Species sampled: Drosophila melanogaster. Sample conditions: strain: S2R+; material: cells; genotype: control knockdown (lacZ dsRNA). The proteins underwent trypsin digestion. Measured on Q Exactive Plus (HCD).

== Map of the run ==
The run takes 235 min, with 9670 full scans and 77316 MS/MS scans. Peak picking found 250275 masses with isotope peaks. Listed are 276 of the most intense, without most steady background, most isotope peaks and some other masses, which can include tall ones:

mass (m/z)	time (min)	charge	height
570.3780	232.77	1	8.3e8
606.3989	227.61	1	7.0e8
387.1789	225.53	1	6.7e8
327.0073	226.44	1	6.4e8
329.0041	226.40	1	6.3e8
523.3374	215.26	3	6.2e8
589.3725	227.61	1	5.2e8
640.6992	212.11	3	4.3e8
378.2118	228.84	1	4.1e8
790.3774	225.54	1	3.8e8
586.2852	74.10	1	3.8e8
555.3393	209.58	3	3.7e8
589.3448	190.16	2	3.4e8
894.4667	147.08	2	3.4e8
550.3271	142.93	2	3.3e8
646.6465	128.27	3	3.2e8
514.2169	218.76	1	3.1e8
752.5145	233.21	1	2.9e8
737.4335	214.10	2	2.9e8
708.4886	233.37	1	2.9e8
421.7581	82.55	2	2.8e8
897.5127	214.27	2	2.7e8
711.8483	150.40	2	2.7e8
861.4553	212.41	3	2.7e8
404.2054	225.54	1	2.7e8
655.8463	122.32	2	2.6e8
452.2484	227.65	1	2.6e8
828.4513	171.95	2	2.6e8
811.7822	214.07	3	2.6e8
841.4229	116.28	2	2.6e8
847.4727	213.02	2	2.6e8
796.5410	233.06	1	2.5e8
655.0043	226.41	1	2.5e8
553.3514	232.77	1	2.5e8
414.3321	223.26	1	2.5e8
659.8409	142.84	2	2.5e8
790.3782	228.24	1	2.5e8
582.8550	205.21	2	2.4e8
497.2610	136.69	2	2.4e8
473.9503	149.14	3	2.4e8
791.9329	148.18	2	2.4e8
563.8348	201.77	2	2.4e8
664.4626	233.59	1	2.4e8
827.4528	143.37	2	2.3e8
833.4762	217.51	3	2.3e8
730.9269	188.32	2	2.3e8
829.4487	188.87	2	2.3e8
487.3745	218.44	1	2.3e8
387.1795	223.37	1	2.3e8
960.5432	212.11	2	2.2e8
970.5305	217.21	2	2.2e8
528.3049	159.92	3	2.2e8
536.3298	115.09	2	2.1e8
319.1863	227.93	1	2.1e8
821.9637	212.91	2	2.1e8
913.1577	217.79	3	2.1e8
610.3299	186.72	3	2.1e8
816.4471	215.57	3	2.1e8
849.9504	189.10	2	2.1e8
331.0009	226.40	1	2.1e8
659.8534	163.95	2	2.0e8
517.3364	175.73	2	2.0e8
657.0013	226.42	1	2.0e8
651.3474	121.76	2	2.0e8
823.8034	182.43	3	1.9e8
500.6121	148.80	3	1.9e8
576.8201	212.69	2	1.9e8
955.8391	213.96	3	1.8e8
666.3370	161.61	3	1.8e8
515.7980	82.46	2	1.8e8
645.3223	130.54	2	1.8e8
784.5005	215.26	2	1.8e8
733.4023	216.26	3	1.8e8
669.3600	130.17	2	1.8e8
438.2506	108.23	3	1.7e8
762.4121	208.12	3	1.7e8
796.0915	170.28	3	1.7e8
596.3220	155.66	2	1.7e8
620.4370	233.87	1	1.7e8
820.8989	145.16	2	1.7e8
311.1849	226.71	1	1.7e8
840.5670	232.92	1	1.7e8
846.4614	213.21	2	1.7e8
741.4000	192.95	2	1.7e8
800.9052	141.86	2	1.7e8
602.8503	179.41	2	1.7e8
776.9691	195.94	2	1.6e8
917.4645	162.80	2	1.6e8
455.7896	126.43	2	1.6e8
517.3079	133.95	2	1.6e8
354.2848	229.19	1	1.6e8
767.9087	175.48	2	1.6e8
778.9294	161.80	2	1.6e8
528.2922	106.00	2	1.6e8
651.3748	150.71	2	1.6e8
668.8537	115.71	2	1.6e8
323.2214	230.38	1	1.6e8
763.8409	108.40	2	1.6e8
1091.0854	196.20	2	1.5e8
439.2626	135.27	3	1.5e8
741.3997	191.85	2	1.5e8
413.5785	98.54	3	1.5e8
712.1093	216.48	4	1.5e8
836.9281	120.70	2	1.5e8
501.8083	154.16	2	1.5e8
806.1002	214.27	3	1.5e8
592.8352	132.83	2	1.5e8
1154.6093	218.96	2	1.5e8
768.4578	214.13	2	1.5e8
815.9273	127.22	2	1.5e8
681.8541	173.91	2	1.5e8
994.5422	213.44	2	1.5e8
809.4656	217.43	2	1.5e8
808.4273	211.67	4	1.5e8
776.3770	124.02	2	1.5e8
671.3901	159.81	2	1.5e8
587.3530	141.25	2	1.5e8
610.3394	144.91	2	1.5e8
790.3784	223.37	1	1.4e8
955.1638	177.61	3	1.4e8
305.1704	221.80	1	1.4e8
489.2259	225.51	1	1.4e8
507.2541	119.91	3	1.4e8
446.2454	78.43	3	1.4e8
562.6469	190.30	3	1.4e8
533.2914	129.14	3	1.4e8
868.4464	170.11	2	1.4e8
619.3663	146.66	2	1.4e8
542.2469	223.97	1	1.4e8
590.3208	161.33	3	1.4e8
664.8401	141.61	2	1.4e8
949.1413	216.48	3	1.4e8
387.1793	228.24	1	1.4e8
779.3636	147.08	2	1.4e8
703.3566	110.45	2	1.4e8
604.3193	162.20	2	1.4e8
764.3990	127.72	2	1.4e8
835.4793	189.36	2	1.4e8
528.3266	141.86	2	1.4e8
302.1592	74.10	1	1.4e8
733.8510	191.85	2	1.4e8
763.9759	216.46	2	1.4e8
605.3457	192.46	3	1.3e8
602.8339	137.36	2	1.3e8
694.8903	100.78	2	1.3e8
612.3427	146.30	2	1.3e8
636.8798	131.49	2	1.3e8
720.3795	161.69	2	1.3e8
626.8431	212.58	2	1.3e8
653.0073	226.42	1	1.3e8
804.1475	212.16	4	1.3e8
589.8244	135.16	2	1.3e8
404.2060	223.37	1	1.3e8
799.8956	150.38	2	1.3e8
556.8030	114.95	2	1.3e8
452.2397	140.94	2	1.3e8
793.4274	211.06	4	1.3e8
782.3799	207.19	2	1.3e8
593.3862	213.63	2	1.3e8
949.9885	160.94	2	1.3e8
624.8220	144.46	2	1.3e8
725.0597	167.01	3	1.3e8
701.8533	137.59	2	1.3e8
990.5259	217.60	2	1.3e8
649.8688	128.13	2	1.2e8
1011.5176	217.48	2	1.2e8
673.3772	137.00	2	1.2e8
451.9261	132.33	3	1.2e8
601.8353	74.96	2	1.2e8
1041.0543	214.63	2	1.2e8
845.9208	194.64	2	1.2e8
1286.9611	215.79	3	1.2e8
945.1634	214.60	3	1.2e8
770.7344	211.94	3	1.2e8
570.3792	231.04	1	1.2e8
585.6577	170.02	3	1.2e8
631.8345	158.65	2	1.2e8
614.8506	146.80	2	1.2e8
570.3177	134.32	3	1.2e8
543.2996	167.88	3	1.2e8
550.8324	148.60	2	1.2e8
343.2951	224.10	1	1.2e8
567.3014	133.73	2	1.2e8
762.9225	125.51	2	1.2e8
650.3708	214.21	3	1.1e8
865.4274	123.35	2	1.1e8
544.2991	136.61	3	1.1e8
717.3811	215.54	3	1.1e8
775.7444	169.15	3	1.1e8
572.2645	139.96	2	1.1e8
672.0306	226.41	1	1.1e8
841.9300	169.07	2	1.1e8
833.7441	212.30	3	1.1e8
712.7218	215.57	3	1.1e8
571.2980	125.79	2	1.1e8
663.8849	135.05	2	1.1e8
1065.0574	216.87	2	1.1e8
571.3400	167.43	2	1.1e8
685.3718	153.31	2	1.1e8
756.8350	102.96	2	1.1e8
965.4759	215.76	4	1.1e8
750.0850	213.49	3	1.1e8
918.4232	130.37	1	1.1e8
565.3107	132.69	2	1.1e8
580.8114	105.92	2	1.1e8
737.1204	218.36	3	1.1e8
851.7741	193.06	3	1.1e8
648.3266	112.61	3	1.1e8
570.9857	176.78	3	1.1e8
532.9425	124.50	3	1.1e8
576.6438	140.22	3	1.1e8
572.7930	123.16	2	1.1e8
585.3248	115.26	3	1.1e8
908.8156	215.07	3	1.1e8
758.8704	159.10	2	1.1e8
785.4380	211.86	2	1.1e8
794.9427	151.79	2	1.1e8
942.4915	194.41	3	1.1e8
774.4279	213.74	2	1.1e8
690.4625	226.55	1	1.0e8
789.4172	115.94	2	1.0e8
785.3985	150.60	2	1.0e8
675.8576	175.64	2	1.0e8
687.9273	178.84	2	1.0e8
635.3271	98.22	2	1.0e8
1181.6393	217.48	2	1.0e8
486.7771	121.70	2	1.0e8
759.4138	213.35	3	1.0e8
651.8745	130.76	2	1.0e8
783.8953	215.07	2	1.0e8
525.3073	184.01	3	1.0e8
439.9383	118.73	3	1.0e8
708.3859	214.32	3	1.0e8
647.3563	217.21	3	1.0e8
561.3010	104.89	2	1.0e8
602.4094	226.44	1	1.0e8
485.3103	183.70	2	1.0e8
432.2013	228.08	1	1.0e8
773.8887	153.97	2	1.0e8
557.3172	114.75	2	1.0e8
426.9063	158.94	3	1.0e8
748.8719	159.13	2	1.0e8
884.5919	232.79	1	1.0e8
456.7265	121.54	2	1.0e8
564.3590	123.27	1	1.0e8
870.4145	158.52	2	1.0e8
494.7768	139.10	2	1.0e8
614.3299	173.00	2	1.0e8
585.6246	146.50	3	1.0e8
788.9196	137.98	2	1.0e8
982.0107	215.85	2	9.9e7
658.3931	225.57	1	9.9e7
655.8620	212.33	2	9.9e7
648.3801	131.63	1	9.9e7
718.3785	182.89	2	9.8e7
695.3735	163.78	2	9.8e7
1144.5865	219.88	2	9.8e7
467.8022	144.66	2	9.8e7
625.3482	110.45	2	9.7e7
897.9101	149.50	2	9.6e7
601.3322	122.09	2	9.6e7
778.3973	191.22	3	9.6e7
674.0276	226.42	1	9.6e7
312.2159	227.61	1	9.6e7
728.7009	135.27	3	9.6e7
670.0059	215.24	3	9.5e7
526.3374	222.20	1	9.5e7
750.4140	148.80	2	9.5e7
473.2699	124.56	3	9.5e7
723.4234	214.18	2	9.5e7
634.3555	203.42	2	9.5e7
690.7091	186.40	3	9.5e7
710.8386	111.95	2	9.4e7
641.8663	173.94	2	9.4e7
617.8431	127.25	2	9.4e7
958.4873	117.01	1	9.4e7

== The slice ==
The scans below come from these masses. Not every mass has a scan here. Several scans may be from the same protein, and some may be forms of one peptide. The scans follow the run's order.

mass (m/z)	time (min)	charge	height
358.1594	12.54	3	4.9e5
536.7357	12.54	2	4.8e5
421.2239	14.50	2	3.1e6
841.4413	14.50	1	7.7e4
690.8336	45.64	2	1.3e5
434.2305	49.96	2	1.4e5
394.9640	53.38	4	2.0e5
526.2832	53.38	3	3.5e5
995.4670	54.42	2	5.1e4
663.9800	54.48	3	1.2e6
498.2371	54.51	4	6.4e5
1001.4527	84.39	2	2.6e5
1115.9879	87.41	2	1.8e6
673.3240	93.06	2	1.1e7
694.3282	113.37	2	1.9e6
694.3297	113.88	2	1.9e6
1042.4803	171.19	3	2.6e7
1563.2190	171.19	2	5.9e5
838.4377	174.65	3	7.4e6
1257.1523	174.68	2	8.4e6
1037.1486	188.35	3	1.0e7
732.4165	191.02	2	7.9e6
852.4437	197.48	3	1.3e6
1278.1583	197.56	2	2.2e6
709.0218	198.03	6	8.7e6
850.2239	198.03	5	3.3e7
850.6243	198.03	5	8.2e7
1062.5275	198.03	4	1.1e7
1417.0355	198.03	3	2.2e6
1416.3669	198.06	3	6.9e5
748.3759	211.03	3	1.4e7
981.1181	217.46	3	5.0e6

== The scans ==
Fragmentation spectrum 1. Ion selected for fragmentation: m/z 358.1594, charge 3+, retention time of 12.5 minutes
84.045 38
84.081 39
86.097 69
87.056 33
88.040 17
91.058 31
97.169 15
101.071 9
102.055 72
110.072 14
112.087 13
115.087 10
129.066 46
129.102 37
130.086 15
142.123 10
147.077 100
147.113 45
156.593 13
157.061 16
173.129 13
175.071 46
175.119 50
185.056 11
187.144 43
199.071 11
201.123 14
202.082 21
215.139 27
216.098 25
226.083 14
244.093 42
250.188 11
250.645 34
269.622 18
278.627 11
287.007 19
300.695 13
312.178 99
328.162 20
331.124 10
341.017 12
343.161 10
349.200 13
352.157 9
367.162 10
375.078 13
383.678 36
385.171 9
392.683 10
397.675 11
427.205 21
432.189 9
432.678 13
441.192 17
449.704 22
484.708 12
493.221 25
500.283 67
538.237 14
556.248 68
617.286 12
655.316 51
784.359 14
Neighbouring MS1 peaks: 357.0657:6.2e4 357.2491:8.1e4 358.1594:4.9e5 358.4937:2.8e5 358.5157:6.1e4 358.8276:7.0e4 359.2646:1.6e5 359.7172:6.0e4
What it could be: {"SSNEVEDHR": "99%"}
Source protein: 205 kDa microtubule-associated protein (Map205, P23226)
Explained peaks: 147.077 a2, 312.178 y2, 102.055 E immonium, 556.248 y4, 655.316 y5, 175.119 y1, 175.071 b2, 244.093 internal NE, 84.045 E-H2O immonium, 383.678 y6-H2O 2+, 87.056 N immonium, 216.098 internal NE-CO, 493.221 y8 2+, 449.704 y7 2+, 427.205 y3, 202.082 internal SN, 328.162 y5 2+, 269.622 y4-H2O 2+, 88.040 D immonium, 441.192 y7-NH3 2+, 157.061 b2-H2O, 110.072 H immonium, 226.083 internal NE-H2O, 784.359 y6, 538.237 y4-H2O, 156.593 y2 2+, 112.087 R-NH3 immonium, 484.708 y8-NH3 2+, 278.627 y4 2+, 331.124 internal SNE, 343.161 internal NEV, 392.683 y6 2+, 352.157 prec-H2O 3+

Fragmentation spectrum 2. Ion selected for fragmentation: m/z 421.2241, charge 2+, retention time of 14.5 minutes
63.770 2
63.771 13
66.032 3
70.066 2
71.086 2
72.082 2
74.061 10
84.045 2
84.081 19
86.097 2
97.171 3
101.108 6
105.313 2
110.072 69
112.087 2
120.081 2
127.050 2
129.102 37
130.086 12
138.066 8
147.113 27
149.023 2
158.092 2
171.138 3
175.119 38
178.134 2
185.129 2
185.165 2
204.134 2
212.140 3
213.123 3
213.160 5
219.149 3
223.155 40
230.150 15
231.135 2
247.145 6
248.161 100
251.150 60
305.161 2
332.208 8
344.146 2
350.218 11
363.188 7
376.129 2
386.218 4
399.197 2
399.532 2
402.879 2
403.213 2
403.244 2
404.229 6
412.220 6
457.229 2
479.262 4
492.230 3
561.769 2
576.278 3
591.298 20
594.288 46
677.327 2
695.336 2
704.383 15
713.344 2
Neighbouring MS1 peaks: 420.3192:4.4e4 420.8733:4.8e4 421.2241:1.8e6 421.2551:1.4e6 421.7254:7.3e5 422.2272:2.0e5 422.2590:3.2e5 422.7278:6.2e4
What it could be: {"HLVEDTK": "99%"}
Source protein: 205 kDa microtubule-associated protein (Map205, P23226)
Explained peaks: 248.161 y2, 110.072 H immonium, 251.150 b2, 594.288 b5, 223.155 a2, 129.102 y1-H2O, 147.113 y1, 591.298 y5, 84.081 K-NH3 immonium, 230.150 y2-H2O, 704.383 y6, 130.086 y1-NH3, 350.218 b3, 74.061 T immonium, 332.208 b3-H2O, 363.188 y3, 412.220 prec-H2O 2+, 101.108 K immonium, 213.160 internal LV, 479.262 b4, 576.278 b5-H2O, 492.230 y4, 695.336 b6, 457.229 internal LVED, 72.082 V immonium, 231.135 y2-NH3, 86.097 L/I immonium, 677.327 b6-H2O, 84.045 E-H2O immonium, 344.146 internal VED, 185.165 internal LV-CO

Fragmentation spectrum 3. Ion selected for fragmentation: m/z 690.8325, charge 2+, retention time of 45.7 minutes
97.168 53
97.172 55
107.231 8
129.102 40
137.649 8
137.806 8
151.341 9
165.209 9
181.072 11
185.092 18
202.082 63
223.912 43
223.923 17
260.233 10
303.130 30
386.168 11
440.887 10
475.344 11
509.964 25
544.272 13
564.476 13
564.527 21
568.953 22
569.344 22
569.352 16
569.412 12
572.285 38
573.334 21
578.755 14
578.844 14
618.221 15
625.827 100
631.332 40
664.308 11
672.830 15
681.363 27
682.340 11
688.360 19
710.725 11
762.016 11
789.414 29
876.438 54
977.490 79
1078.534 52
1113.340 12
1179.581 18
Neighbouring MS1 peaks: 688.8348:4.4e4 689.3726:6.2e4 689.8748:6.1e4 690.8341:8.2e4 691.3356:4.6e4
What it could be: {"SNTTTSTDEVVAR": "99%"}
Source protein: 205 kDa microtubule-associated protein (Map205, P23226)
Explained peaks: 977.490 y9, 202.082 b2, 876.438 y8, 1078.534 y10, 303.130 b3, 789.414 y7, 573.334 y5, 688.360 y6, 1179.581 y11, 386.168 b4-H2O

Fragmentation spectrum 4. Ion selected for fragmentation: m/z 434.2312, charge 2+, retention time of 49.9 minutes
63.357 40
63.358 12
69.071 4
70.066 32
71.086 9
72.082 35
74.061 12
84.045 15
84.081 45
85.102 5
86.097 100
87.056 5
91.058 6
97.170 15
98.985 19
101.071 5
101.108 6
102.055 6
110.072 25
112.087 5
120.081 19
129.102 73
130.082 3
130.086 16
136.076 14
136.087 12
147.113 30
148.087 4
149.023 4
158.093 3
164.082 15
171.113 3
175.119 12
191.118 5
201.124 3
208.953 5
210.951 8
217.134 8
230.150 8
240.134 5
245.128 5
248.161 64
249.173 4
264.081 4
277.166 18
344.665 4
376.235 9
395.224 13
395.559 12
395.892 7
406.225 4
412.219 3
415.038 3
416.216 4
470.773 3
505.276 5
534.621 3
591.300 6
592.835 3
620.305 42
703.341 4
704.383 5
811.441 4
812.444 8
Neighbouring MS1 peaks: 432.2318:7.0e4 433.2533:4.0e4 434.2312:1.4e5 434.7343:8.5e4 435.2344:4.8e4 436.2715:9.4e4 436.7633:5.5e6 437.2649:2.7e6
Relative to scan 2, this peptide measures about 26.01 Da heavier. Shared peaks include that scan's y1, y2, y5 and y6. Moved by the same mass: that scan's b2 to 277.166, b3 to 376.235, b4 to 505.276, b5 to 620.305.
What it could be: {"(+26.02)-HLVEDTK": "85%"}
Source protein: 205 kDa microtubule-associated protein (Map205, P23226)
Explained peaks: 86.097 L/I immonium, 129.102 y1-H2O, 248.161 y2, 84.081 K-NH3 immonium, 620.305 b5, 72.082 V immonium, 147.113 y1, 110.072 H immonium, 277.166 b2, 130.086 y1-NH3, 164.082 b1, 84.045 E-H2O immonium, 74.061 T immonium, 136.087 a1, 376.235 b3, 230.150 y2-H2O, 102.055 E immonium, 591.300 y5, 101.108 K immonium, 704.383 y6, 505.276 b4, 703.341 b6-H2O, 249.173 a2

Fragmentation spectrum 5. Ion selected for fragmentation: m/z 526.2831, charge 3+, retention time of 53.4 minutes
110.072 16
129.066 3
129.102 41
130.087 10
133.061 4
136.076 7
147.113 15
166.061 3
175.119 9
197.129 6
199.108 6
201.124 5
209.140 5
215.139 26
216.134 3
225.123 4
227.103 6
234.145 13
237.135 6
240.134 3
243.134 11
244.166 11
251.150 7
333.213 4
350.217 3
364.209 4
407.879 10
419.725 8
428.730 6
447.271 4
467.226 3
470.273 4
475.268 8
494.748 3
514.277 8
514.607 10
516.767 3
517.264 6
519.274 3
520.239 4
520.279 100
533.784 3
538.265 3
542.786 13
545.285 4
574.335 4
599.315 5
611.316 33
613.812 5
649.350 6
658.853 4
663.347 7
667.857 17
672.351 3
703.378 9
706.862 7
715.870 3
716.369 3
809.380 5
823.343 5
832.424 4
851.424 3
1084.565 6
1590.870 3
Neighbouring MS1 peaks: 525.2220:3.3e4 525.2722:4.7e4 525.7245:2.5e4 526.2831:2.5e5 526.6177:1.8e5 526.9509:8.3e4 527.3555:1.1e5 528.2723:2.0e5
What it could be: {"ELIHVEEKEHVSK": "99%"}
Source protein: 205 kDa microtubule-associated protein (Map205, P23226)
Explained peaks: 520.279 prec-H2O 3+, 129.102 y1-H2O, 611.316 y10 2+, 215.139 a2, 667.857 y11 2+, 110.072 H immonium, 147.113 y1, 542.786 y9 2+, 234.145 y2, 243.134 b2, 407.879 y10 3+, 130.087 y1-NH3, 703.378 b6-H2O, 419.725 y7-H2O 2+, 475.268 b4-H2O, 251.150 internal IH, 663.347 b11-H2O 2+, 706.862 b12-H2O 2+, 237.135 internal HV, 1084.565 y9, 428.730 y7 2+, 209.140 internal HV-CO, 599.315 y5, 613.812 b10-H2O 2+, 470.273 y4, 333.213 y3, 545.285 b9-H2O 2+, 225.123 b2-H2O, 574.335 b5-H2O, 364.209 y6 2+, 832.424 b7-H2O, 658.853 y11-H2O 2+, 216.134 y2-H2O, 716.369 b12 2+ iso1, 715.870 b12 2+, 350.217 internal IHV, 672.351 b11 2+, 533.784 y9-H2O 2+

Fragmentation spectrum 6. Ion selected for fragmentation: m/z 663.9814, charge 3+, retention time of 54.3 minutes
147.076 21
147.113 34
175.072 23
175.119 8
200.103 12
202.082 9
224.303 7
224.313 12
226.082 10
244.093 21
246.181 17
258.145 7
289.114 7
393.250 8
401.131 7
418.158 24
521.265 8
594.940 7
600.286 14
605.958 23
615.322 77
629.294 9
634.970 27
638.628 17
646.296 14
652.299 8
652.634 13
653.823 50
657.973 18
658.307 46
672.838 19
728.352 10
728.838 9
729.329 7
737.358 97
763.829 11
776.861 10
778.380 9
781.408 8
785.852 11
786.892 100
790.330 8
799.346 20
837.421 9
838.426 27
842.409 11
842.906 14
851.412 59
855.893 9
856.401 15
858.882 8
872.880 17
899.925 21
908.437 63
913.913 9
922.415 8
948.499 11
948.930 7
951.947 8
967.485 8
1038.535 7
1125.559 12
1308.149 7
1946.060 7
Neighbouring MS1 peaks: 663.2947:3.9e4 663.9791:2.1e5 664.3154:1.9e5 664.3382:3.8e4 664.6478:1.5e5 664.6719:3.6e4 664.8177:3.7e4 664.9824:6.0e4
Against scan 1, the neutral mass is about 917.47 Da heavier. Shared peaks include scan 1's b2. Moved by the same mass, divided by the ion's charge: that scan's y2 2+ to 615.322 (y10 2+ here), y4 2+ to 737.358 (y12 2+ here), y5 2+ to 786.892 (y13 2+ here), y6 2+ to 851.412 (y14 2+ here), y7 2+ to 908.437 (y15 2+ here).
What it could be: {"SSNEVEDHRSEQQAFVK": "99%"}
Source protein: 205 kDa microtubule-associated protein (Map205, P23226)
Explained peaks: 786.892 y13 2+, 737.358 y12 2+, 615.322 y10 2+, 908.437 y15 2+, 851.412 y14 2+, 658.307 prec-NH3 3+, 147.113 y1, 634.970 y16 3+, 418.158 b4, 175.072 b2, 605.958 y15 3+, 244.093 internal NE, 899.925 y15-NH3 2+, 147.076 a2, 799.346 b14 2+, 672.838 y11 2+, 657.973 prec-H2O 3+, 872.880 b15 2+, 246.181 y2, 842.906 y14-NH3 2+, 200.103 internal QA, 842.409 y14-H2O 2+, 763.829 b13 2+, 728.352 y12-H2O 2+, 226.082 internal NE-H2O, 728.838 y12-NH3 2+, 202.082 internal SN, 778.380 y13-NH3 2+, 922.415 b16 2+, 393.250 y3, 951.947 y16 2+, 401.131 b4-NH3, 289.114 b3

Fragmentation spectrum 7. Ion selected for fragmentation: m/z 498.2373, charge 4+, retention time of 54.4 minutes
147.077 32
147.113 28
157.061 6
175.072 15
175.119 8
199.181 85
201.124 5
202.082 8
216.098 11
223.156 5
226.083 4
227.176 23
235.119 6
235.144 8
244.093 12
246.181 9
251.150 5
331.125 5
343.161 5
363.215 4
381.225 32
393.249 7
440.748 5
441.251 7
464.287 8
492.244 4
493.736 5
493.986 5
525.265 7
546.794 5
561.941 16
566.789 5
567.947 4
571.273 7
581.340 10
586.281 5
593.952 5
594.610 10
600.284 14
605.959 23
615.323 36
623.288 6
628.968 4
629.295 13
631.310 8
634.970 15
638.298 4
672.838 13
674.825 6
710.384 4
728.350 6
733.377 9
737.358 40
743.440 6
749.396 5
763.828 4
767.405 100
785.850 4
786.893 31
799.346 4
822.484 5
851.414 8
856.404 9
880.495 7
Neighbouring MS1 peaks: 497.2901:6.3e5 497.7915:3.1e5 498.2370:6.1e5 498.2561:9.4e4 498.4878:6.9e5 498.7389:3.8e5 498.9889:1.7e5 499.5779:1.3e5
Same neutral mass as scan 6, at another charge and at about the same time. Recurring here: that scan's y3, y10 2+, y11 2+, y12 2+, y13 2+, y14 2+, y15 3+ and y16 3+.
What it could be: {"SSNEVEDHRSEQQAFVK": "99%"}
Source protein: 205 kDa microtubule-associated protein (Map205, P23226)
Explained peaks: 737.358 y12 2+, 615.323 y10 2+, 147.077 a2, 786.893 y13 2+, 147.113 y1, 605.959 y15 3+, 634.970 y16 3+, 175.072 b2, 672.838 y11 2+, 246.181 y2, 851.414 y14 2+, 464.287 y4, 393.249 y3, 728.350 y12-H2O 2+, 157.061 b2-H2O, 493.736 prec-H2O 4+, 343.161 internal NEV, 493.986 prec-NH3 4+, 331.125 internal SNE, 546.794 y9 2+, 799.346 b14 2+, 567.947 y14 3+, 763.828 b13 2+

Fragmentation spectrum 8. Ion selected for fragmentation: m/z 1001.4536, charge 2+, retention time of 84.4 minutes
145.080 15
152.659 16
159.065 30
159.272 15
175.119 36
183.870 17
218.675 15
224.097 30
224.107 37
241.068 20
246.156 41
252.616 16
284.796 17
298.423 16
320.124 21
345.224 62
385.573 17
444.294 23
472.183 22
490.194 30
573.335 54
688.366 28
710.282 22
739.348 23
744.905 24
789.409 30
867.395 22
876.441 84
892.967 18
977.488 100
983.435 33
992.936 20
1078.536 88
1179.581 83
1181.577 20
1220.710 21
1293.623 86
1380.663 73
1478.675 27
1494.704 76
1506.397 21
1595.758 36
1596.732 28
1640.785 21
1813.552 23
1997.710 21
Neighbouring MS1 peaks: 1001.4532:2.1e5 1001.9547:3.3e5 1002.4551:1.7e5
Against scan 3, this peptide measures about 621.24 Da heavier. The peaks in common include that scan's y5, y6, y7, y8, y9, y10 and y11.
What it could be: {"GDFSTNSNTTTSTDEVVAR": "99%"}
Source protein: 205 kDa microtubule-associated protein (Map205, P23226)
Explained peaks: 977.488 y9, 1078.536 y10, 1293.623 y12, 876.441 y8, 1179.581 y11, 1494.704 y14, 1380.663 y13, 345.224 y3, 573.335 y5, 246.156 y2, 175.119 y1, 1595.758 y15, 490.194 b5-H2O, 789.409 y7, 688.366 y6, 739.348 y14-NH3 2+, 444.294 y4, 320.124 b3, 992.936 prec-NH3 2+

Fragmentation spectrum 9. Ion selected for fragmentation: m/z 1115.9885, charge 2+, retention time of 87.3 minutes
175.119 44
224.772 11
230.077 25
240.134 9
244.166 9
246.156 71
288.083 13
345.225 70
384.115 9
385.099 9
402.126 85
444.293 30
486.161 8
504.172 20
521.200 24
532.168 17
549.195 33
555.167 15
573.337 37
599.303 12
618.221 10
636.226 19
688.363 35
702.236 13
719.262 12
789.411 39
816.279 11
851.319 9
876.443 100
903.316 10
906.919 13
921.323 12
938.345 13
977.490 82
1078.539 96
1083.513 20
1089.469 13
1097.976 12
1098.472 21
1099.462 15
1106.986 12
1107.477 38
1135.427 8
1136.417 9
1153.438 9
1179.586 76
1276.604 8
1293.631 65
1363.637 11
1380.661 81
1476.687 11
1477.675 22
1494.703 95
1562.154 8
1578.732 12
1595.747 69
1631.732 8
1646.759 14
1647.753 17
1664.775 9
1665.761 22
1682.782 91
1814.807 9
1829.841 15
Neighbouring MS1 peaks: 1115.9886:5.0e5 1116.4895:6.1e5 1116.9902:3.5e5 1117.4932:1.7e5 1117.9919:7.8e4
Relative to scan 8, the neutral mass is about 229.07 Da heavier. Recurring here: that scan's y8, y9, y10, y11, y12, y13, y14 and y15. Moved by the same mass: that scan's b3 to 549.195 (b5 here).
What it could be: {"NDGDFSTNSNTTTSTDEVVAR": "99%"}
Source protein: 205 kDa microtubule-associated protein (Map205, P23226)
Explained peaks: 876.443 y8, 1078.539 y10, 1494.703 y14, 1682.782 y16, 402.126 b4, 977.490 y9, 1380.661 y13, 1179.586 y11, 246.156 y2, 345.225 y3, 1595.747 y15, 1293.631 y12, 175.119 y1, 789.411 y7, 1107.477 prec-NH3 2+, 573.337 y5, 688.363 y6, 549.195 b5, 444.293 y4, 230.077 b2, 521.200 a5, 1477.675 y14-NH3, 1665.761 y16-NH3, 636.226 b6, 532.168 b5-NH3, 1829.841 y17, 938.345 b9, 906.919 y17-NH3 2+, 288.083 internal DGD, 1106.986 prec-H2O 2+, 921.323 b9-NH3, 1578.732 y15-NH3, 719.262 b7-H2O, 1363.637 y13-NH3, 1476.687 y14-H2O, 618.221 b6-H2O, 1136.417 b11-NH3, 384.115 b4-H2O, 1153.438 b11, 385.099 b4-NH3, 851.319 b8, 1664.775 y16-H2O, 1135.427 b11-H2O, 1276.604 y12-NH3

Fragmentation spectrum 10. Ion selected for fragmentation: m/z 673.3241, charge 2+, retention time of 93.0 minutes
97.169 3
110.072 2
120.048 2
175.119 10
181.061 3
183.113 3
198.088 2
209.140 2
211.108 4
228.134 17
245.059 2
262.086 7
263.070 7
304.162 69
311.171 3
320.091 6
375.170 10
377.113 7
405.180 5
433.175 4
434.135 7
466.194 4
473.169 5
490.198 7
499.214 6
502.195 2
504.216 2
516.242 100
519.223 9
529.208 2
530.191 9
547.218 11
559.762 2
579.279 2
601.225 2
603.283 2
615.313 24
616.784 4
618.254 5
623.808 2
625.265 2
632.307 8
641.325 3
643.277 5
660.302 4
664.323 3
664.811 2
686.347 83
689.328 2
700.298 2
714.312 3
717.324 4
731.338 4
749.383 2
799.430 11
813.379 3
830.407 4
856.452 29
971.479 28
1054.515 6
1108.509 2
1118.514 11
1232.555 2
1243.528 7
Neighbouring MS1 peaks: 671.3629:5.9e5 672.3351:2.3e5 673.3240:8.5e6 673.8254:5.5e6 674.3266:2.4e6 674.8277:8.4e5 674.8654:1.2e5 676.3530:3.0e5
What it could be: {"INM(+15.99)DGIAVPDER": "99%"}
Source protein: 205 kDa microtubule-associated protein (Map205, P23226)
Explained peaks: 516.242 y4, 686.347 y6, 304.162 y2, 856.452 y8, 971.479 y9, 615.313 y5, 228.134 b2, 1118.514 y10, 799.430 y7, 547.218 b5, 375.170 b3, 175.119 y1, 519.223 a5, 530.191 b5-NH3, 632.307 a6, 263.070 internal M(+15.99)D, 434.135 internal NM(+15.99)DG, 262.086 internal NM(+15.99), 377.113 internal NM(+15.99)D, 490.198 b4, 1054.515 y10-CH4SO, 499.214 y4-NH3, 320.091 internal M(+15.99)DG, 473.169 b4-NH3, 643.277 b6-NH3, 731.338 b7, 616.784 y11 2+, 660.302 b6, 830.407 b8, 433.175 internal M(+15.99)DGI, 211.108 b2-NH3, 714.312 b7-NH3, 664.323 prec-H2O 2+, 641.325 prec-CH4SO 2+, 311.171 b3-CH4SO, 813.379 b8-NH3, 529.208 b5-H2O, 559.762 y10 2+, 664.811 prec-NH3 2+, 1232.555 y11

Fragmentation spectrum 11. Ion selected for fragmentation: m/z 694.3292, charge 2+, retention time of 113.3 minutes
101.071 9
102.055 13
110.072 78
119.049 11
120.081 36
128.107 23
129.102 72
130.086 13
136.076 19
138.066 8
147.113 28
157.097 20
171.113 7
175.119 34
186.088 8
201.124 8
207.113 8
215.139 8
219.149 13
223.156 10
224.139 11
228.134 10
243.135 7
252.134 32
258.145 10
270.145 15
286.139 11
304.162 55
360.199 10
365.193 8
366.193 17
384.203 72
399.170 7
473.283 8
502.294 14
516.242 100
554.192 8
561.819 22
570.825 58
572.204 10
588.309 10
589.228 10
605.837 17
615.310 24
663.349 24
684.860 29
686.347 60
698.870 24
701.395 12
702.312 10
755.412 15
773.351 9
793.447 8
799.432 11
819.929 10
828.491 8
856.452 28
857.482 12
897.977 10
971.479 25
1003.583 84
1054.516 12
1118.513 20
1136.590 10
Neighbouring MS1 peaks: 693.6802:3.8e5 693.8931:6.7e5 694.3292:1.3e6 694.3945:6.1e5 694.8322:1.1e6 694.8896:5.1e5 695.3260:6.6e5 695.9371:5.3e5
Against scan 10, the neutral mass is about 42.01 Da heavier. Recurring here: scan 10's y2, y4, y5, y6, y7, y8, y9 and y10. Moved by the same mass: scan 10's b2 to 270.145, b5 to 589.228, b6 to 702.312, b7 to 773.351.
What it could be: {"(+42.01)-INM(+15.99)DGIAVPDER": "60%"}
Source protein: 205 kDa microtubule-associated protein (Map205, P23226), if the peptide is right
Explained peaks: 516.242 y4, 686.347 y6, 304.162 y2, 175.119 y1, 252.134 b2-H2O, 856.452 y8, 971.479 y9, 615.310 y5, 128.107 a1, 1118.513 y10, 270.145 b2, 102.055 E immonium, 1054.516 y10-CH4SO, 799.432 y7, 286.139 internal DGI, 589.228 b5, 702.312 b6, 572.204 b5-NH3, 773.351 b7, 399.170 b3-H2O

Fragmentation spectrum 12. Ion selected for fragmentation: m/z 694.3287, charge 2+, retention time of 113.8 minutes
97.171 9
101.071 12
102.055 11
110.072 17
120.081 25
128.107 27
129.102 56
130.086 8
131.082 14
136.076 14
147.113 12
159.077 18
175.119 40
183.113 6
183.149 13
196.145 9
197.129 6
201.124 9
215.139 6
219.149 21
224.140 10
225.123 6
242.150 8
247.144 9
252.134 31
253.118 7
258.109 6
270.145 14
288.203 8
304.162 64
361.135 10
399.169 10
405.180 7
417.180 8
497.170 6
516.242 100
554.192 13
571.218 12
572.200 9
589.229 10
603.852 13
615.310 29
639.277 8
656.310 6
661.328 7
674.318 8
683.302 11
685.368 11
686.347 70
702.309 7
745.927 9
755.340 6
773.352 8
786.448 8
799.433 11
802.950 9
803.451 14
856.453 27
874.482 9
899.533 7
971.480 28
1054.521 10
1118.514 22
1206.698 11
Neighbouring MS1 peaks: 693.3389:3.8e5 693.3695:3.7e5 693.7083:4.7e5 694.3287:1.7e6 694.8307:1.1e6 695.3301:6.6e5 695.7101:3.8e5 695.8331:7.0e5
What it could be: {"(+42.01)-INM(+15.99)DGIAVPDER": "35%"}
Source protein: 205 kDa microtubule-associated protein (Map205, P23226), if the peptide is right
Explained peaks: 516.242 y4, 686.347 y6, 304.162 y2, 175.119 y1, 252.134 b2-H2O, 615.310 y5, 971.480 y9, 856.453 y8, 128.107 a1, 1118.514 y10, 270.145 b2, 571.218 b5-H2O, 799.433 y7, 102.055 E immonium, 589.229 b5, 399.169 b3-H2O, 1054.521 y10-CH4SO, 572.200 b5-NH3, 773.352 b7, 674.318 a6, 242.150 a2, 417.180 b3, 702.309 b6, 253.118 b2-NH3, 755.340 b7-H2O, 197.129 internal VP

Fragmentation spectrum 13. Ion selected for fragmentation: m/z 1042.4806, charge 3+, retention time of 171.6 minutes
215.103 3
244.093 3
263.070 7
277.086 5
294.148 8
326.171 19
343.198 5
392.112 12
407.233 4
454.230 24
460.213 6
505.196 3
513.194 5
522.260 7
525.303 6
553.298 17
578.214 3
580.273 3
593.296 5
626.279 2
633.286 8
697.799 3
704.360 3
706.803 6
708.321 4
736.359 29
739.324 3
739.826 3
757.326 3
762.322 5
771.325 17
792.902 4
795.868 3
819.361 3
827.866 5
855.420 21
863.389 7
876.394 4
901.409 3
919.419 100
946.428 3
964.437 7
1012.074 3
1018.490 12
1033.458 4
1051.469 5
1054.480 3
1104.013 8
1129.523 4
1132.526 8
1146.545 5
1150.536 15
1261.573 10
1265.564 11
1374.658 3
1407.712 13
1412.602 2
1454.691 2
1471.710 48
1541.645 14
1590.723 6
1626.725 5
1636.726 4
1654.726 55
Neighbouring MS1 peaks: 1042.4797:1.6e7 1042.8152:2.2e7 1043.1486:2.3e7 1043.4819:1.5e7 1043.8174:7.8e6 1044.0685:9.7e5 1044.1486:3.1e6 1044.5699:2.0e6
What it could be: {"DVLDHGPETSVDM(+15.99)ELPLDQVPNDADIM(+15.99)K": "99%"}
Source protein: 205 kDa microtubule-associated protein (Map205, P23226)
Explained peaks: 919.419 y8, 1654.726 b15, 1471.710 y13, 736.359 y13 2+, 454.230 internal PLDQ, 855.420 y8-CH4SO, 326.171 internal PLD, 771.325 b14 2+, 553.298 internal PLDQV, 1150.536 b11, 1541.645 b14, 1407.712 y13-CH4SO, 1018.490 y9, 392.112 internal DM(+15.99)E, 1265.564 b12, 1261.573 y11, 1132.526 b11-H2O, 294.148 y2, 633.286 b12 2+, 1104.013 b20 2+, 863.389 b8, 964.437 b9, 263.070 internal DM(+15.99), 522.260 y4, 706.803 b13 2+, 460.213 y8 2+, 1590.723 b15-CH4SO, 277.086 internal M(+15.99)E, 513.194 internal PNDAD, 593.296 y5, 1146.545 y10, 762.322 b14-H2O 2+, 1626.725 a15, 1051.469 b10, 827.866 b15 2+, 407.233 y3, 1636.726 b15-H2O, 1129.523 y10-NH3, 792.902 y14 2+, 1033.458 b10-H2O, 876.394 b16 2+, 708.321 y6, 1374.658 y12, 901.409 y8-H2O, 505.196 internal DM(+15.99)EL, 946.428 b9-H2O, 244.093 internal DQ, 1054.480 b19 2+, 215.103 b2, 697.799 b13-H2O 2+, 704.360 y13-CH4SO 2+, 580.273 b5, 626.279 internal PNDADI, 1412.602 b13, 1454.691 y13-NH3

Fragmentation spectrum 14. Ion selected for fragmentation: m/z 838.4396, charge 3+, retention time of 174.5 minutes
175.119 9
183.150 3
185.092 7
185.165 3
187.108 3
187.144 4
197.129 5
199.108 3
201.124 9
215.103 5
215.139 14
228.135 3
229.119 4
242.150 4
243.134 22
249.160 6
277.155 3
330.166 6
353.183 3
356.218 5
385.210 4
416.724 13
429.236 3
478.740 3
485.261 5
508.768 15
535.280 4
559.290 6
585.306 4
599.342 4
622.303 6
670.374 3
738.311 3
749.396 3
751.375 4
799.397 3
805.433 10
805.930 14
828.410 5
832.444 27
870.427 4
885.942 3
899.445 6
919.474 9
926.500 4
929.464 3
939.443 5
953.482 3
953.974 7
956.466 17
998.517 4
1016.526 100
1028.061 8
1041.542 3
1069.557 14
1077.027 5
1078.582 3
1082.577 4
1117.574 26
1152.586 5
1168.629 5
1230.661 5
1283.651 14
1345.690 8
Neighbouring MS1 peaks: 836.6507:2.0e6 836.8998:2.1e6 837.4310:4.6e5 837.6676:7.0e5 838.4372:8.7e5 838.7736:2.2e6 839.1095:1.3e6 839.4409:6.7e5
What it could be: {"LELESQQAGIVDITPSPLSSTAEK": "99%"}
Source protein: 205 kDa microtubule-associated protein (Map205, P23226)
Explained peaks: 1016.526 y10, 832.444 y8, 1117.574 y11, 243.134 b2, 956.466 b9, 508.768 y10 2+, 1283.651 b12, 1069.557 b10, 215.139 a2, 416.724 y8 2+, 201.124 internal LS, 919.474 y9, 1345.690 y13, 185.092 internal PS, 622.303 y6, 559.290 y11 2+, 899.445 b8, 330.166 y3-NH3, 485.261 b4, 1230.661 y12, 939.443 b9-NH3, 215.103 internal VD, 1168.629 b11, 828.410 b7, 356.218 b3, 242.150 internal AGI, 229.119 internal DI, 998.517 y10-H2O, 385.210 internal GIVD, 429.236 internal VDIT, 199.108 internal TP, 187.108 internal VD-CO

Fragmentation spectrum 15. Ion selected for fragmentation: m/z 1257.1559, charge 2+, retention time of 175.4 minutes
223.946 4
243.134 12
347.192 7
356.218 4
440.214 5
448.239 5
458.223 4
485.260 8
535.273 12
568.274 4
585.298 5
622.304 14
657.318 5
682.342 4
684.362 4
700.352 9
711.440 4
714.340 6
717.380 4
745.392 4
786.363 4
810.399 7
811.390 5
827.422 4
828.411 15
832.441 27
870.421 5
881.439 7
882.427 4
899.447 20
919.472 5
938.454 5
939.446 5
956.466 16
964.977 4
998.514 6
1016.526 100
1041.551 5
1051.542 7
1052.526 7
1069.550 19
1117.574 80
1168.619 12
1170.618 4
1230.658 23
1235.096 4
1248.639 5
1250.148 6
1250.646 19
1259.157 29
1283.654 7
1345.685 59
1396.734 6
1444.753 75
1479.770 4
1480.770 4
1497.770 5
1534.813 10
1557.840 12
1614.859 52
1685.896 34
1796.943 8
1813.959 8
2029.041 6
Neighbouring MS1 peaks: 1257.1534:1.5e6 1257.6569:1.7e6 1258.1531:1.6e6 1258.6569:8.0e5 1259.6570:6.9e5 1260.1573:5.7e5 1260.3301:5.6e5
The same neutral mass as scan 14, in a different charge state. Shared peaks include that scan's b12, y6, y8, y9, y10, y11, y12 and y13.
What it could be: {"LELESQQAGIVDITPSPLSSTAEK": "99%"}
Source protein: 205 kDa microtubule-associated protein (Map205, P23226)
Explained peaks: 1016.526 y10, 1117.574 y11, 1444.753 y14, 1345.685 y13, 1614.859 y16, 1685.896 y17, 832.441 y8, 1230.658 y12, 899.447 b8, 1069.550 b10, 956.466 b9, 828.411 b7, 622.304 y6, 1557.840 y15, 1168.619 b11, 243.134 b2, 535.273 y5, 700.352 b6, 485.260 b4, 1813.959 y18, 1796.943 y18-NH3, 1051.542 b10-H2O, 1052.526 b10-NH3, 881.439 b8-H2O, 347.192 y3, 1283.654 b12, 810.399 b7-H2O, 998.514 y10-H2O, 2029.041 y20, 1396.734 b13, 448.239 y4, 919.472 y9, 939.446 b9-NH3, 1248.639 prec-NH3 2+, 1041.551 a10, 938.454 b9-H2O, 811.390 b7-NH3, 1497.770 b14, 458.223 internal LESQ, 356.218 b3, 1480.770 b14-H2O iso1, 717.380 y7-H2O, 882.427 b8-NH3, 682.342 b6-H2O, 1479.770 b14-H2O

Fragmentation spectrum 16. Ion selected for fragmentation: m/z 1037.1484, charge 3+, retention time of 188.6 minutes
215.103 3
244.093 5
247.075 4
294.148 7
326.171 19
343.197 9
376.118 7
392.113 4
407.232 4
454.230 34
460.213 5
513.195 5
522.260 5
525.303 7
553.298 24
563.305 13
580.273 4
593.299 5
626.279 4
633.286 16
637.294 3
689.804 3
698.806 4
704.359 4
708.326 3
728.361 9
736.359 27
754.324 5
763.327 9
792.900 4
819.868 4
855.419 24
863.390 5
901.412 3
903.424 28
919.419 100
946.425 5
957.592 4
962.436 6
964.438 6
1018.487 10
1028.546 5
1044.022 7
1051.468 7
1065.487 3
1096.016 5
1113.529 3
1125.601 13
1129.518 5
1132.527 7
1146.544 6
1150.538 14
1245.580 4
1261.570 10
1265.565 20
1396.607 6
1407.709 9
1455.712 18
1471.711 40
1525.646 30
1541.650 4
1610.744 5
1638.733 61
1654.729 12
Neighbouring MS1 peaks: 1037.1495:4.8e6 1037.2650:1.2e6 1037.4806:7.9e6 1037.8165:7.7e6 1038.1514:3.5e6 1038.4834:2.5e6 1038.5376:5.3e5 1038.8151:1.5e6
Relative to scan 13, the neutral mass is about 16.00 Da lighter. The peaks in common include that scan's y8, y8 2+, y9, y10, y11, y13, y13 2+ and y14 2+. Shifted by that mass, divided by the ion's charge: scan 13's b13 to 1396.607, b13 2+ to 698.806, b14 to 1525.646, b14 2+ to 763.327, b15 to 1638.733.
What it could be: {"DVLDHGPETSVDMELPLDQVPNDADIM(+15.99)K": "99%"}
Source protein: 205 kDa microtubule-associated protein (Map205, P23226)
Explained peaks: 919.419 y8, 1638.733 b15, 1471.711 y13, 454.230 internal PLDQ, 1525.646 b14, 736.359 y13 2+, 855.419 y8-CH4SO, 553.298 internal PLDQV, 1265.565 b12, 326.171 internal PLD, 633.286 b12 2+, 1150.538 b11, 1018.487 y9, 1261.570 y11, 1407.709 y13-CH4SO, 763.327 b14 2+, 1051.468 b10, 376.118 internal DME, 294.148 y2, 1132.527 b11-H2O, 964.438 b9, 1396.607 b13, 1146.544 y10, 1096.016 b20 2+, 460.213 y8 2+, 244.093 internal DQ, 513.195 internal PNDAD, 863.390 b8, 1610.744 a15, 1129.518 y10-NH3, 593.299 y5, 754.324 b14-H2O 2+, 522.260 y4, 946.425 b9-H2O, 819.868 b15 2+, 580.273 b5, 698.806 b13 2+, 792.900 y14 2+, 626.279 internal PNDADI, 407.232 y3, 704.359 y13-CH4SO 2+, 247.075 internal DM, 708.326 y6, 215.103 b2, 901.412 y8-H2O, 689.804 b13-H2O 2+, 637.294 b6

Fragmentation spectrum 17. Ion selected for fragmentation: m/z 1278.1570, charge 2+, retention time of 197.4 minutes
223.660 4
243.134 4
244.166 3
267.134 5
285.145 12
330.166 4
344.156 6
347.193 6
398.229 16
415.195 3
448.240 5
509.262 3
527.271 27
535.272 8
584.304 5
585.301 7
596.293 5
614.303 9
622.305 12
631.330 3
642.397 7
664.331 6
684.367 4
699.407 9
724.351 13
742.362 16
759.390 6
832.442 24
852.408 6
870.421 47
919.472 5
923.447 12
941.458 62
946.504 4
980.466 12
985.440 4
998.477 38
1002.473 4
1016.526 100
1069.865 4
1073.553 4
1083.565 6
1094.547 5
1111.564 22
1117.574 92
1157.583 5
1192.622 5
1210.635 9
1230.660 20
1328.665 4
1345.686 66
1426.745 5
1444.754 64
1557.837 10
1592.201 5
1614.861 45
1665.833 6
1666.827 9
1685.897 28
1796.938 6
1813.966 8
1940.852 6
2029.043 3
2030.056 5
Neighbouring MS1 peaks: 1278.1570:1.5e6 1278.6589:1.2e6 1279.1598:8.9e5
Relative to scan 15, the neutral mass is about 42.00 Da heavier. Shared peaks include that scan's y12, y13, y14, y15, y16, y17, y18 and y20. Shifted by that mass: scan 15's b2 to 285.145, b3 to 398.229, b4 to 527.271, b6 to 742.362, b7 to 870.421.
What it could be: {"(+42.01)-LELESQQAGIVDITPSPLSSTAEK": "90%"}
Source protein: 205 kDa microtubule-associated protein (Map205, P23226)
Explained peaks: 1016.526 y10, 1117.574 y11, 1345.686 y13, 1444.754 y14, 941.458 b8, 870.421 b7, 1614.861 y16, 998.477 b9, 1685.897 y17, 527.271 b4, 832.442 y8, 1111.564 b10, 1230.660 y12, 742.362 b6, 398.229 b3, 724.351 b6-H2O, 980.466 b9-H2O, 285.145 b2, 923.447 b8-H2O, 622.305 y6, 1557.837 y15, 1210.635 b11, 614.303 b5, 535.272 y5, 1813.966 y18, 347.193 y3, 1796.938 y18-NH3, 852.408 b7-H2O, 1083.565 a10, 344.156 internal SQQ, 448.240 y4, 267.134 b2-H2O, 2030.056 y20 iso1, 919.472 y9, 1192.622 b11-H2O, 1426.745 y14-H2O, 1094.547 b10-NH3, 596.293 b5-H2O, 330.166 y3-NH3, 243.134 internal EL, 1328.665 y13-NH3, 2029.043 y20, 415.195 internal SQQA, 509.262 b4-H2O

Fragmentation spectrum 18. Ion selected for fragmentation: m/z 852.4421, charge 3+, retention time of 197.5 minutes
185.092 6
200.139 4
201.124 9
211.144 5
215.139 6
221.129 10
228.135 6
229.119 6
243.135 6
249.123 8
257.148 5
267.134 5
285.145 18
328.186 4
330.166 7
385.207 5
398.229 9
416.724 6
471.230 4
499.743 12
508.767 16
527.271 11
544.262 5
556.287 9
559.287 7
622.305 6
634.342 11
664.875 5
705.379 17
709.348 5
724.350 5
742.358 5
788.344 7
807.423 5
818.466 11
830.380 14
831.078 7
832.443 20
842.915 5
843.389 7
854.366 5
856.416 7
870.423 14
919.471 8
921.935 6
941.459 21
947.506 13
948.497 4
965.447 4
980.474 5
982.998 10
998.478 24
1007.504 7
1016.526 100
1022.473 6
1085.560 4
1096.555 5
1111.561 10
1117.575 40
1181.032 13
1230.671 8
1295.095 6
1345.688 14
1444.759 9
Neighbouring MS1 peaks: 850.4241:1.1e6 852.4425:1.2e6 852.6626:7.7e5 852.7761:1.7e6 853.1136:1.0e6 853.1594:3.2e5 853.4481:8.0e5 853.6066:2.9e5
The same neutral mass as scan 17, at another charge and at about the same time. The peaks in common include that scan's b10, y6, y8, y9, y10, y11, y13 and y14.
What it could be: {"(+42.01)-LELESQQAGIVDITPSPLSSTAEK": "80%"}
Source protein: 205 kDa microtubule-associated protein (Map205, P23226), if the peptide is right
Explained peaks: 1016.526 y10, 1117.575 y11, 998.478 b9, 941.459 b8, 832.443 y8, 285.145 b2, 508.767 y10 2+, 870.423 b7, 1345.688 y13, 527.271 b4, 1111.561 b10, 201.124 internal LS, 398.229 b3, 1444.759 y14, 919.471 y9, 559.287 y11 2+, 330.166 y3-NH3, 229.119 internal DI, 416.724 y8 2+, 215.139 internal IT, 185.092 internal PS, 243.135 internal EL, 622.305 y6, 267.134 b2-H2O, 724.350 b6-H2O, 385.207 internal GIVD, 742.358 b6, 980.474 b9-H2O, 257.148 a2, 211.144 internal PL, 328.186 internal IVD

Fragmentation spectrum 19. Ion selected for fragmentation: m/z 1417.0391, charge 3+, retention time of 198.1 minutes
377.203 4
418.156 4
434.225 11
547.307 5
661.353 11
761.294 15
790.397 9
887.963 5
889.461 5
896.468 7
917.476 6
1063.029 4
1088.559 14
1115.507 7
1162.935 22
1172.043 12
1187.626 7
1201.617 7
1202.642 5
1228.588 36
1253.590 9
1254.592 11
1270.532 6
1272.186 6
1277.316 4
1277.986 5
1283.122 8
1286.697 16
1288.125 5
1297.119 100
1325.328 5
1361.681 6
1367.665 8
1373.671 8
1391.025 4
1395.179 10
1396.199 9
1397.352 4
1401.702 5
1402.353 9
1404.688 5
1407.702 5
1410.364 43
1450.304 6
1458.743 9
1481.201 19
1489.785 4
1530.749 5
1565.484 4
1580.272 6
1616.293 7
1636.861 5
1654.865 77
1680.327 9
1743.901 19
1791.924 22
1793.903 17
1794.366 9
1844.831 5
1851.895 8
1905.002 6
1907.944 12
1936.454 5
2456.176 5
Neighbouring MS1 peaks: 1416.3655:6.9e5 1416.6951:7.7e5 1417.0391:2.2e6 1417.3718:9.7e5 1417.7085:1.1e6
What it could be: {"SSNEVEDHRSEQQAFVKEELLHPVGDVVAQVENLGTEK picked at isotope +2": "99%"}
Source protein: 205 kDa microtubule-associated protein (Map205, P23226)
Explained peaks: 1297.119 b22 2+, 1654.865 y16, 1410.364 prec-H2O 3+, 1228.588 b21 2+, 1791.924 y17, 1481.201 b26 2+, 1743.901 y31 2+, 1286.697 y12, 761.294 b7, 1088.559 y10, 1172.043 b20 2+, 661.353 y6, 434.225 y4, 1395.179 b24 2+, 790.397 y7, 1458.743 y14, 1187.626 y11, 896.468 y17 2+, 1115.507 b19 2+, 1580.272 b28 2+, 1905.002 y18, 1270.532 b11, 1202.642 y22 2+, 2456.176 b21, 1636.861 y16-H2O, 889.461 y8, 547.307 y5, 1530.749 b27 2+, 418.156 b4, 377.203 y3

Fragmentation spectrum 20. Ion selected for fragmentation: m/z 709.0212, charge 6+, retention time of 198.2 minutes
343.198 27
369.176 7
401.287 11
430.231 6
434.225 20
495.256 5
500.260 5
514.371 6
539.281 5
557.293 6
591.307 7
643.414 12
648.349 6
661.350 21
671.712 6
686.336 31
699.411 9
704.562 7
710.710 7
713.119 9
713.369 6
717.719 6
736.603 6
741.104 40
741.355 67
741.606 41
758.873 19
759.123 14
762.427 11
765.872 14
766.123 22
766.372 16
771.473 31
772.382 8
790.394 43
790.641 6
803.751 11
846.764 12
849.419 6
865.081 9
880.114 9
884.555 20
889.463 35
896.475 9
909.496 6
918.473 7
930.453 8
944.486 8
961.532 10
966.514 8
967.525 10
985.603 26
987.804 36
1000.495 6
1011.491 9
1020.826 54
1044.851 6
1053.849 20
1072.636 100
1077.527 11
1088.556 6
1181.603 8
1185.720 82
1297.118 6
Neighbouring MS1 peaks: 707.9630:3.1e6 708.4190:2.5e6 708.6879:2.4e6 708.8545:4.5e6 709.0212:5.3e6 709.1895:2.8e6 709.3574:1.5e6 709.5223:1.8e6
What it could be: {"SSNEVEDHRSEQQAFVKEELLHPVGDVVAQVENLGTEK picked at isotope +2": "90%"}
Source protein: 205 kDa microtubule-associated protein (Map205, P23226)
Explained peaks: 1020.826 b27 3+, 790.394 y7, 987.804 b26 3+, 889.463 y8, 661.350 y6, 1053.849 b28 3+, 434.225 y4, 1077.527 b29 3+, 865.081 b22 3+, 772.382 y7-H2O, 930.453 b24 3+, 944.486 y18-NH3 2+, 369.176 internal PVGD, 1297.118 b22 2+, 1000.495 y9-NH3, 1088.556 y10, 500.260 y9-H2O 2+

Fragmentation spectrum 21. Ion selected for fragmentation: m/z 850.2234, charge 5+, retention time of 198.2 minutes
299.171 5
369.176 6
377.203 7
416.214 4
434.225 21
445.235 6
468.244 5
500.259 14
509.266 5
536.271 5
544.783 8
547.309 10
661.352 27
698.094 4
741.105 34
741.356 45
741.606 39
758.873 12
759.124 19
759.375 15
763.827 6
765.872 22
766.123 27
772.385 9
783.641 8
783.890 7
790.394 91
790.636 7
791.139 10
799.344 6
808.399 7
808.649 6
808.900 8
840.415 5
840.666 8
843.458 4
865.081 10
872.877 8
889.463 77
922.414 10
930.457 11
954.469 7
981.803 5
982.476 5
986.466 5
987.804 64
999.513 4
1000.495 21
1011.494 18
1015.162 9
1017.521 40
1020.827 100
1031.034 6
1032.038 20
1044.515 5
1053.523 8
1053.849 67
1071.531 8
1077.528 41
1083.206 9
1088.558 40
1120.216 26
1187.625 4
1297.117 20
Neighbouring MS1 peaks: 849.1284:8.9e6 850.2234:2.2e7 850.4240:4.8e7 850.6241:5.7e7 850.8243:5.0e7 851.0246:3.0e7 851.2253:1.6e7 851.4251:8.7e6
Against scan 6, the neutral mass is about 2257.16 Da heavier. The peaks in common include scan 6's b13 2+, b14 2+, b15 2+ and b16 2+.
What it could be: {"SSNEVEDHRSEQQAFVKEELLHPVGDVVAQVENLGTEK": "90%"}
Source protein: 205 kDa microtubule-associated protein (Map205, P23226)
Explained peaks: 1020.827 b27 3+, 790.394 y7, 889.463 y8, 1053.849 b28 3+, 987.804 b26 3+, 1077.528 b29 3+, 1088.558 y10, 1017.521 y9, 661.352 y6, 1120.216 b30 3+, 434.225 y4, 1000.495 y9-NH3, 1297.117 b22 2+, 500.259 y9-H2O 2+, 930.457 b24 3+, 547.309 y5, 865.081 b22 3+, 922.414 b16 2+, 772.385 y7-H2O, 872.877 b15 2+, 1071.531 y10-NH3, 544.783 y10 2+, 377.203 y3, 799.344 b14 2+, 369.176 internal PVGD, 763.827 b13 2+, 445.235 y8 2+, 299.171 internal VAQ, 986.466 b17 2+, 536.271 y10-NH3 2+, 468.244 internal PVGDV, 509.266 y9 2+, 999.513 y9-H2O, 1187.625 y11, 416.214 y4-H2O

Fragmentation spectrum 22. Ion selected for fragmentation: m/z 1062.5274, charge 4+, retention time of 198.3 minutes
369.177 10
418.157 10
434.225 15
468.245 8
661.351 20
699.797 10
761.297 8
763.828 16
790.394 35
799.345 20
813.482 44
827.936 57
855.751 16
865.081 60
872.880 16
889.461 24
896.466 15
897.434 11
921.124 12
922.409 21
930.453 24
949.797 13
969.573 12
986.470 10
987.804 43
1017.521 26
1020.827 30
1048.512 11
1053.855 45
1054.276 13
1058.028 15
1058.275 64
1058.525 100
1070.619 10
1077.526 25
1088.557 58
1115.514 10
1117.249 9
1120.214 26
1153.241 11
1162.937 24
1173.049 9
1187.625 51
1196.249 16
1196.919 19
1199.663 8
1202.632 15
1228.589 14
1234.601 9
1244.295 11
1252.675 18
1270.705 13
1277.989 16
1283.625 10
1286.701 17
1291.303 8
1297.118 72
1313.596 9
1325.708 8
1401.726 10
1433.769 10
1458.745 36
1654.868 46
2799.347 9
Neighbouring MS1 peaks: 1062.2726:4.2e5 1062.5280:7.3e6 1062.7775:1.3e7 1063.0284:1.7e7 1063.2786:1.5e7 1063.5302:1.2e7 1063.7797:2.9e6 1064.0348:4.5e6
Same neutral mass as scan 21, in a different charge state and at about the same time. The peaks in common include scan 21's b30 3+, y4, y6, y7, y8, y9, y10 and y11.
What it could be: {"SSNEVEDHRSEQQAFVKEELLHPVGDVVAQVENLGTEK": "99%"}
Source protein: 205 kDa microtubule-associated protein (Map205, P23226)
Explained peaks: 1058.525 prec-NH3 4+ iso1, 1297.118 b22 2+, 1058.275 prec-NH3 4+, 865.081 b22 3+, 1088.557 y10, 827.936 y16 2+, 1187.625 y11, 1654.868 y16, 1053.855 b28 3+, 987.804 b26 3+, 1458.745 y14, 790.394 y7, 1020.827 b27 3+, 1120.214 b30 3+, 1017.521 y9, 1077.526 b29 3+, 1162.937 y31 3+, 930.453 b24 3+, 889.461 y8, 922.409 b16 2+, 799.345 b14 2+, 661.351 y6, 1286.701 y12, 872.880 b15 2+, 763.828 b13 2+, 1196.249 b32 3+, 1202.632 y22 2+, 1058.028 prec-H2O 4+, 896.466 y17 2+, 434.225 y4, 1228.589 b21 2+, 897.434 b23 3+, 1244.295 y33 3+, 1153.241 b31 3+, 418.157 b4, 1401.726 y13, 1115.514 b19 2+, 369.177 internal PVGD, 986.470 b17 2+, 699.797 b12 2+, 1117.249 y30 3+, 761.297 b7, 468.245 internal PVGDV, 1325.708 y24 2+

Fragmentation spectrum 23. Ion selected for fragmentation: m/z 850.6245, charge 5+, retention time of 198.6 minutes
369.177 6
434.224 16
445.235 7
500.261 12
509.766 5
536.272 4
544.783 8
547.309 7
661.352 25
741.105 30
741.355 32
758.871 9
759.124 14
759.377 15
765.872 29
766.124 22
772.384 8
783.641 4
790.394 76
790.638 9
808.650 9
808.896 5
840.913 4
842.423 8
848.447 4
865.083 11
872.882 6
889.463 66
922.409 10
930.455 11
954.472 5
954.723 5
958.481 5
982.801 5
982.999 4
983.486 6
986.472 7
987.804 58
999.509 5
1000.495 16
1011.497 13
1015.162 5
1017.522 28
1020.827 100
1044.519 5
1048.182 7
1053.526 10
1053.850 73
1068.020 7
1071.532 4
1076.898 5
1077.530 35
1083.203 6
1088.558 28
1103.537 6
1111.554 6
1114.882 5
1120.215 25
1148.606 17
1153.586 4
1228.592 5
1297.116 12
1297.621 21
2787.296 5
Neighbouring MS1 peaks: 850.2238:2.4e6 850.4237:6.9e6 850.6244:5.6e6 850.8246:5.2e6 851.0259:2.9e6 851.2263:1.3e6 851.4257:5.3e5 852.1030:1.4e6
What it could be: {"SSNEVEDHRSEQQAFVKEELLHPVGDVVAQVENLGTEK picked at isotope +2": "90%"}
Source protein: 205 kDa microtubule-associated protein (Map205, P23226)
Explained peaks: 1020.827 b27 3+, 790.394 y7, 1053.850 b28 3+, 889.463 y8, 987.804 b26 3+, 1077.530 b29 3+, 1088.558 y10, 1017.522 y9, 1120.215 b30 3+, 661.352 y6, 1297.621 b22 2+ iso1, 434.224 y4, 1000.495 y9-NH3, 500.261 y9-H2O 2+, 1297.116 b22 2+, 930.455 b24 3+, 865.083 b22 3+, 922.409 b16 2+, 544.783 y10 2+, 772.384 y7-H2O, 547.309 y5, 445.235 y8 2+, 872.882 b15 2+, 369.177 internal PVGD, 1228.592 b21 2+, 999.509 y9-H2O, 1071.532 y10-NH3, 536.272 y10-NH3 2+

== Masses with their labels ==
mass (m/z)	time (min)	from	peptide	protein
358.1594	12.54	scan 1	SSNEVEDHR	Map205
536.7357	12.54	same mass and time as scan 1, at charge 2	SSNEVEDHR	Map205
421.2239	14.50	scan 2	HLVEDTK	Map205
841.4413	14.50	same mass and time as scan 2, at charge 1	HLVEDTK	Map205
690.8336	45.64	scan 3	SNTTTSTDEVVAR	Map205
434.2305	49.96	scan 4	(+26.02)-HLVEDTK	Map205
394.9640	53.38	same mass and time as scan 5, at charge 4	ELIHVEEKEHVSK	Map205
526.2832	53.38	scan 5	ELIHVEEKEHVSK	Map205
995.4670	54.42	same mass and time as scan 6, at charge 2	SSNEVEDHRSEQQAFVK	Map205
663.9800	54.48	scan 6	SSNEVEDHRSEQQAFVK	Map205
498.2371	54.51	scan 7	SSNEVEDHRSEQQAFVK	Map205
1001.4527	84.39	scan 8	GDFSTNSNTTTSTDEVVAR	Map205
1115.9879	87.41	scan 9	NDGDFSTNSNTTTSTDEVVAR	Map205
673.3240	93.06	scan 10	INM(+15.99)DGIAVPDER	Map205
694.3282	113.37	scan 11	(+42.01)-INM(+15.99)DGIAVPDER (uncertain)	Map205, if the peptide is right
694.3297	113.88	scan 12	(+42.01)-INM(+15.99)DGIAVPDER (only a guess)	Map205, if the peptide is right
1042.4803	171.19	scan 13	DVLDHGPETSVDM(+15.99)ELPLDQVPNDADIM(+15.99)K	Map205
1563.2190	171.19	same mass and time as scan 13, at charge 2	DVLDHGPETSVDM(+15.99)ELPLDQVPNDADIM(+15.99)K	Map205
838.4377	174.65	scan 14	LELESQQAGIVDITPSPLSSTAEK	Map205
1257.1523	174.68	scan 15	LELESQQAGIVDITPSPLSSTAEK	Map205
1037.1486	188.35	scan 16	DVLDHGPETSVDMELPLDQVPNDADIM(+15.99)K	Map205
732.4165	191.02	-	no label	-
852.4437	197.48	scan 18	(+42.01)-LELESQQAGIVDITPSPLSSTAEK (uncertain)	Map205, if the peptide is right
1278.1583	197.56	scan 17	(+42.01)-LELESQQAGIVDITPSPLSSTAEK	Map205
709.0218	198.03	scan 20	SSNEVEDHRSEQQAFVKEELLHPVGDVVAQVENLGTEK picked at isotope +2	Map205
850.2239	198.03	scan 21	SSNEVEDHRSEQQAFVKEELLHPVGDVVAQVENLGTEK	Map205
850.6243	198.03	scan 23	SSNEVEDHRSEQQAFVKEELLHPVGDVVAQVENLGTEK picked at isotope +2	Map205
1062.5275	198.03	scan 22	SSNEVEDHRSEQQAFVKEELLHPVGDVVAQVENLGTEK	Map205
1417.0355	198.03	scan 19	SSNEVEDHRSEQQAFVKEELLHPVGDVVAQVENLGTEK picked at isotope +2	Map205
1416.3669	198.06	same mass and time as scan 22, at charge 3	SSNEVEDHRSEQQAFVKEELLHPVGDVVAQVENLGTEK	Map205
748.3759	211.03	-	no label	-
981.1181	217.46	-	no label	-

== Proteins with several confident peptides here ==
- Scans 1, 2, 3, 4, 5, 6, 7, 8, 9, 10, 13, 14, 15, 16, 17, 19, 20, 21, 22 and 23: 11 peptides of 205 kDa microtubule-associated protein (Map205, P23226). These scans cover residues 122-142, 291-302, 345-372, 402-414, 501-531 and 652-689 of its 1185 residues. Scans 11, 12 and 18 may belong here too.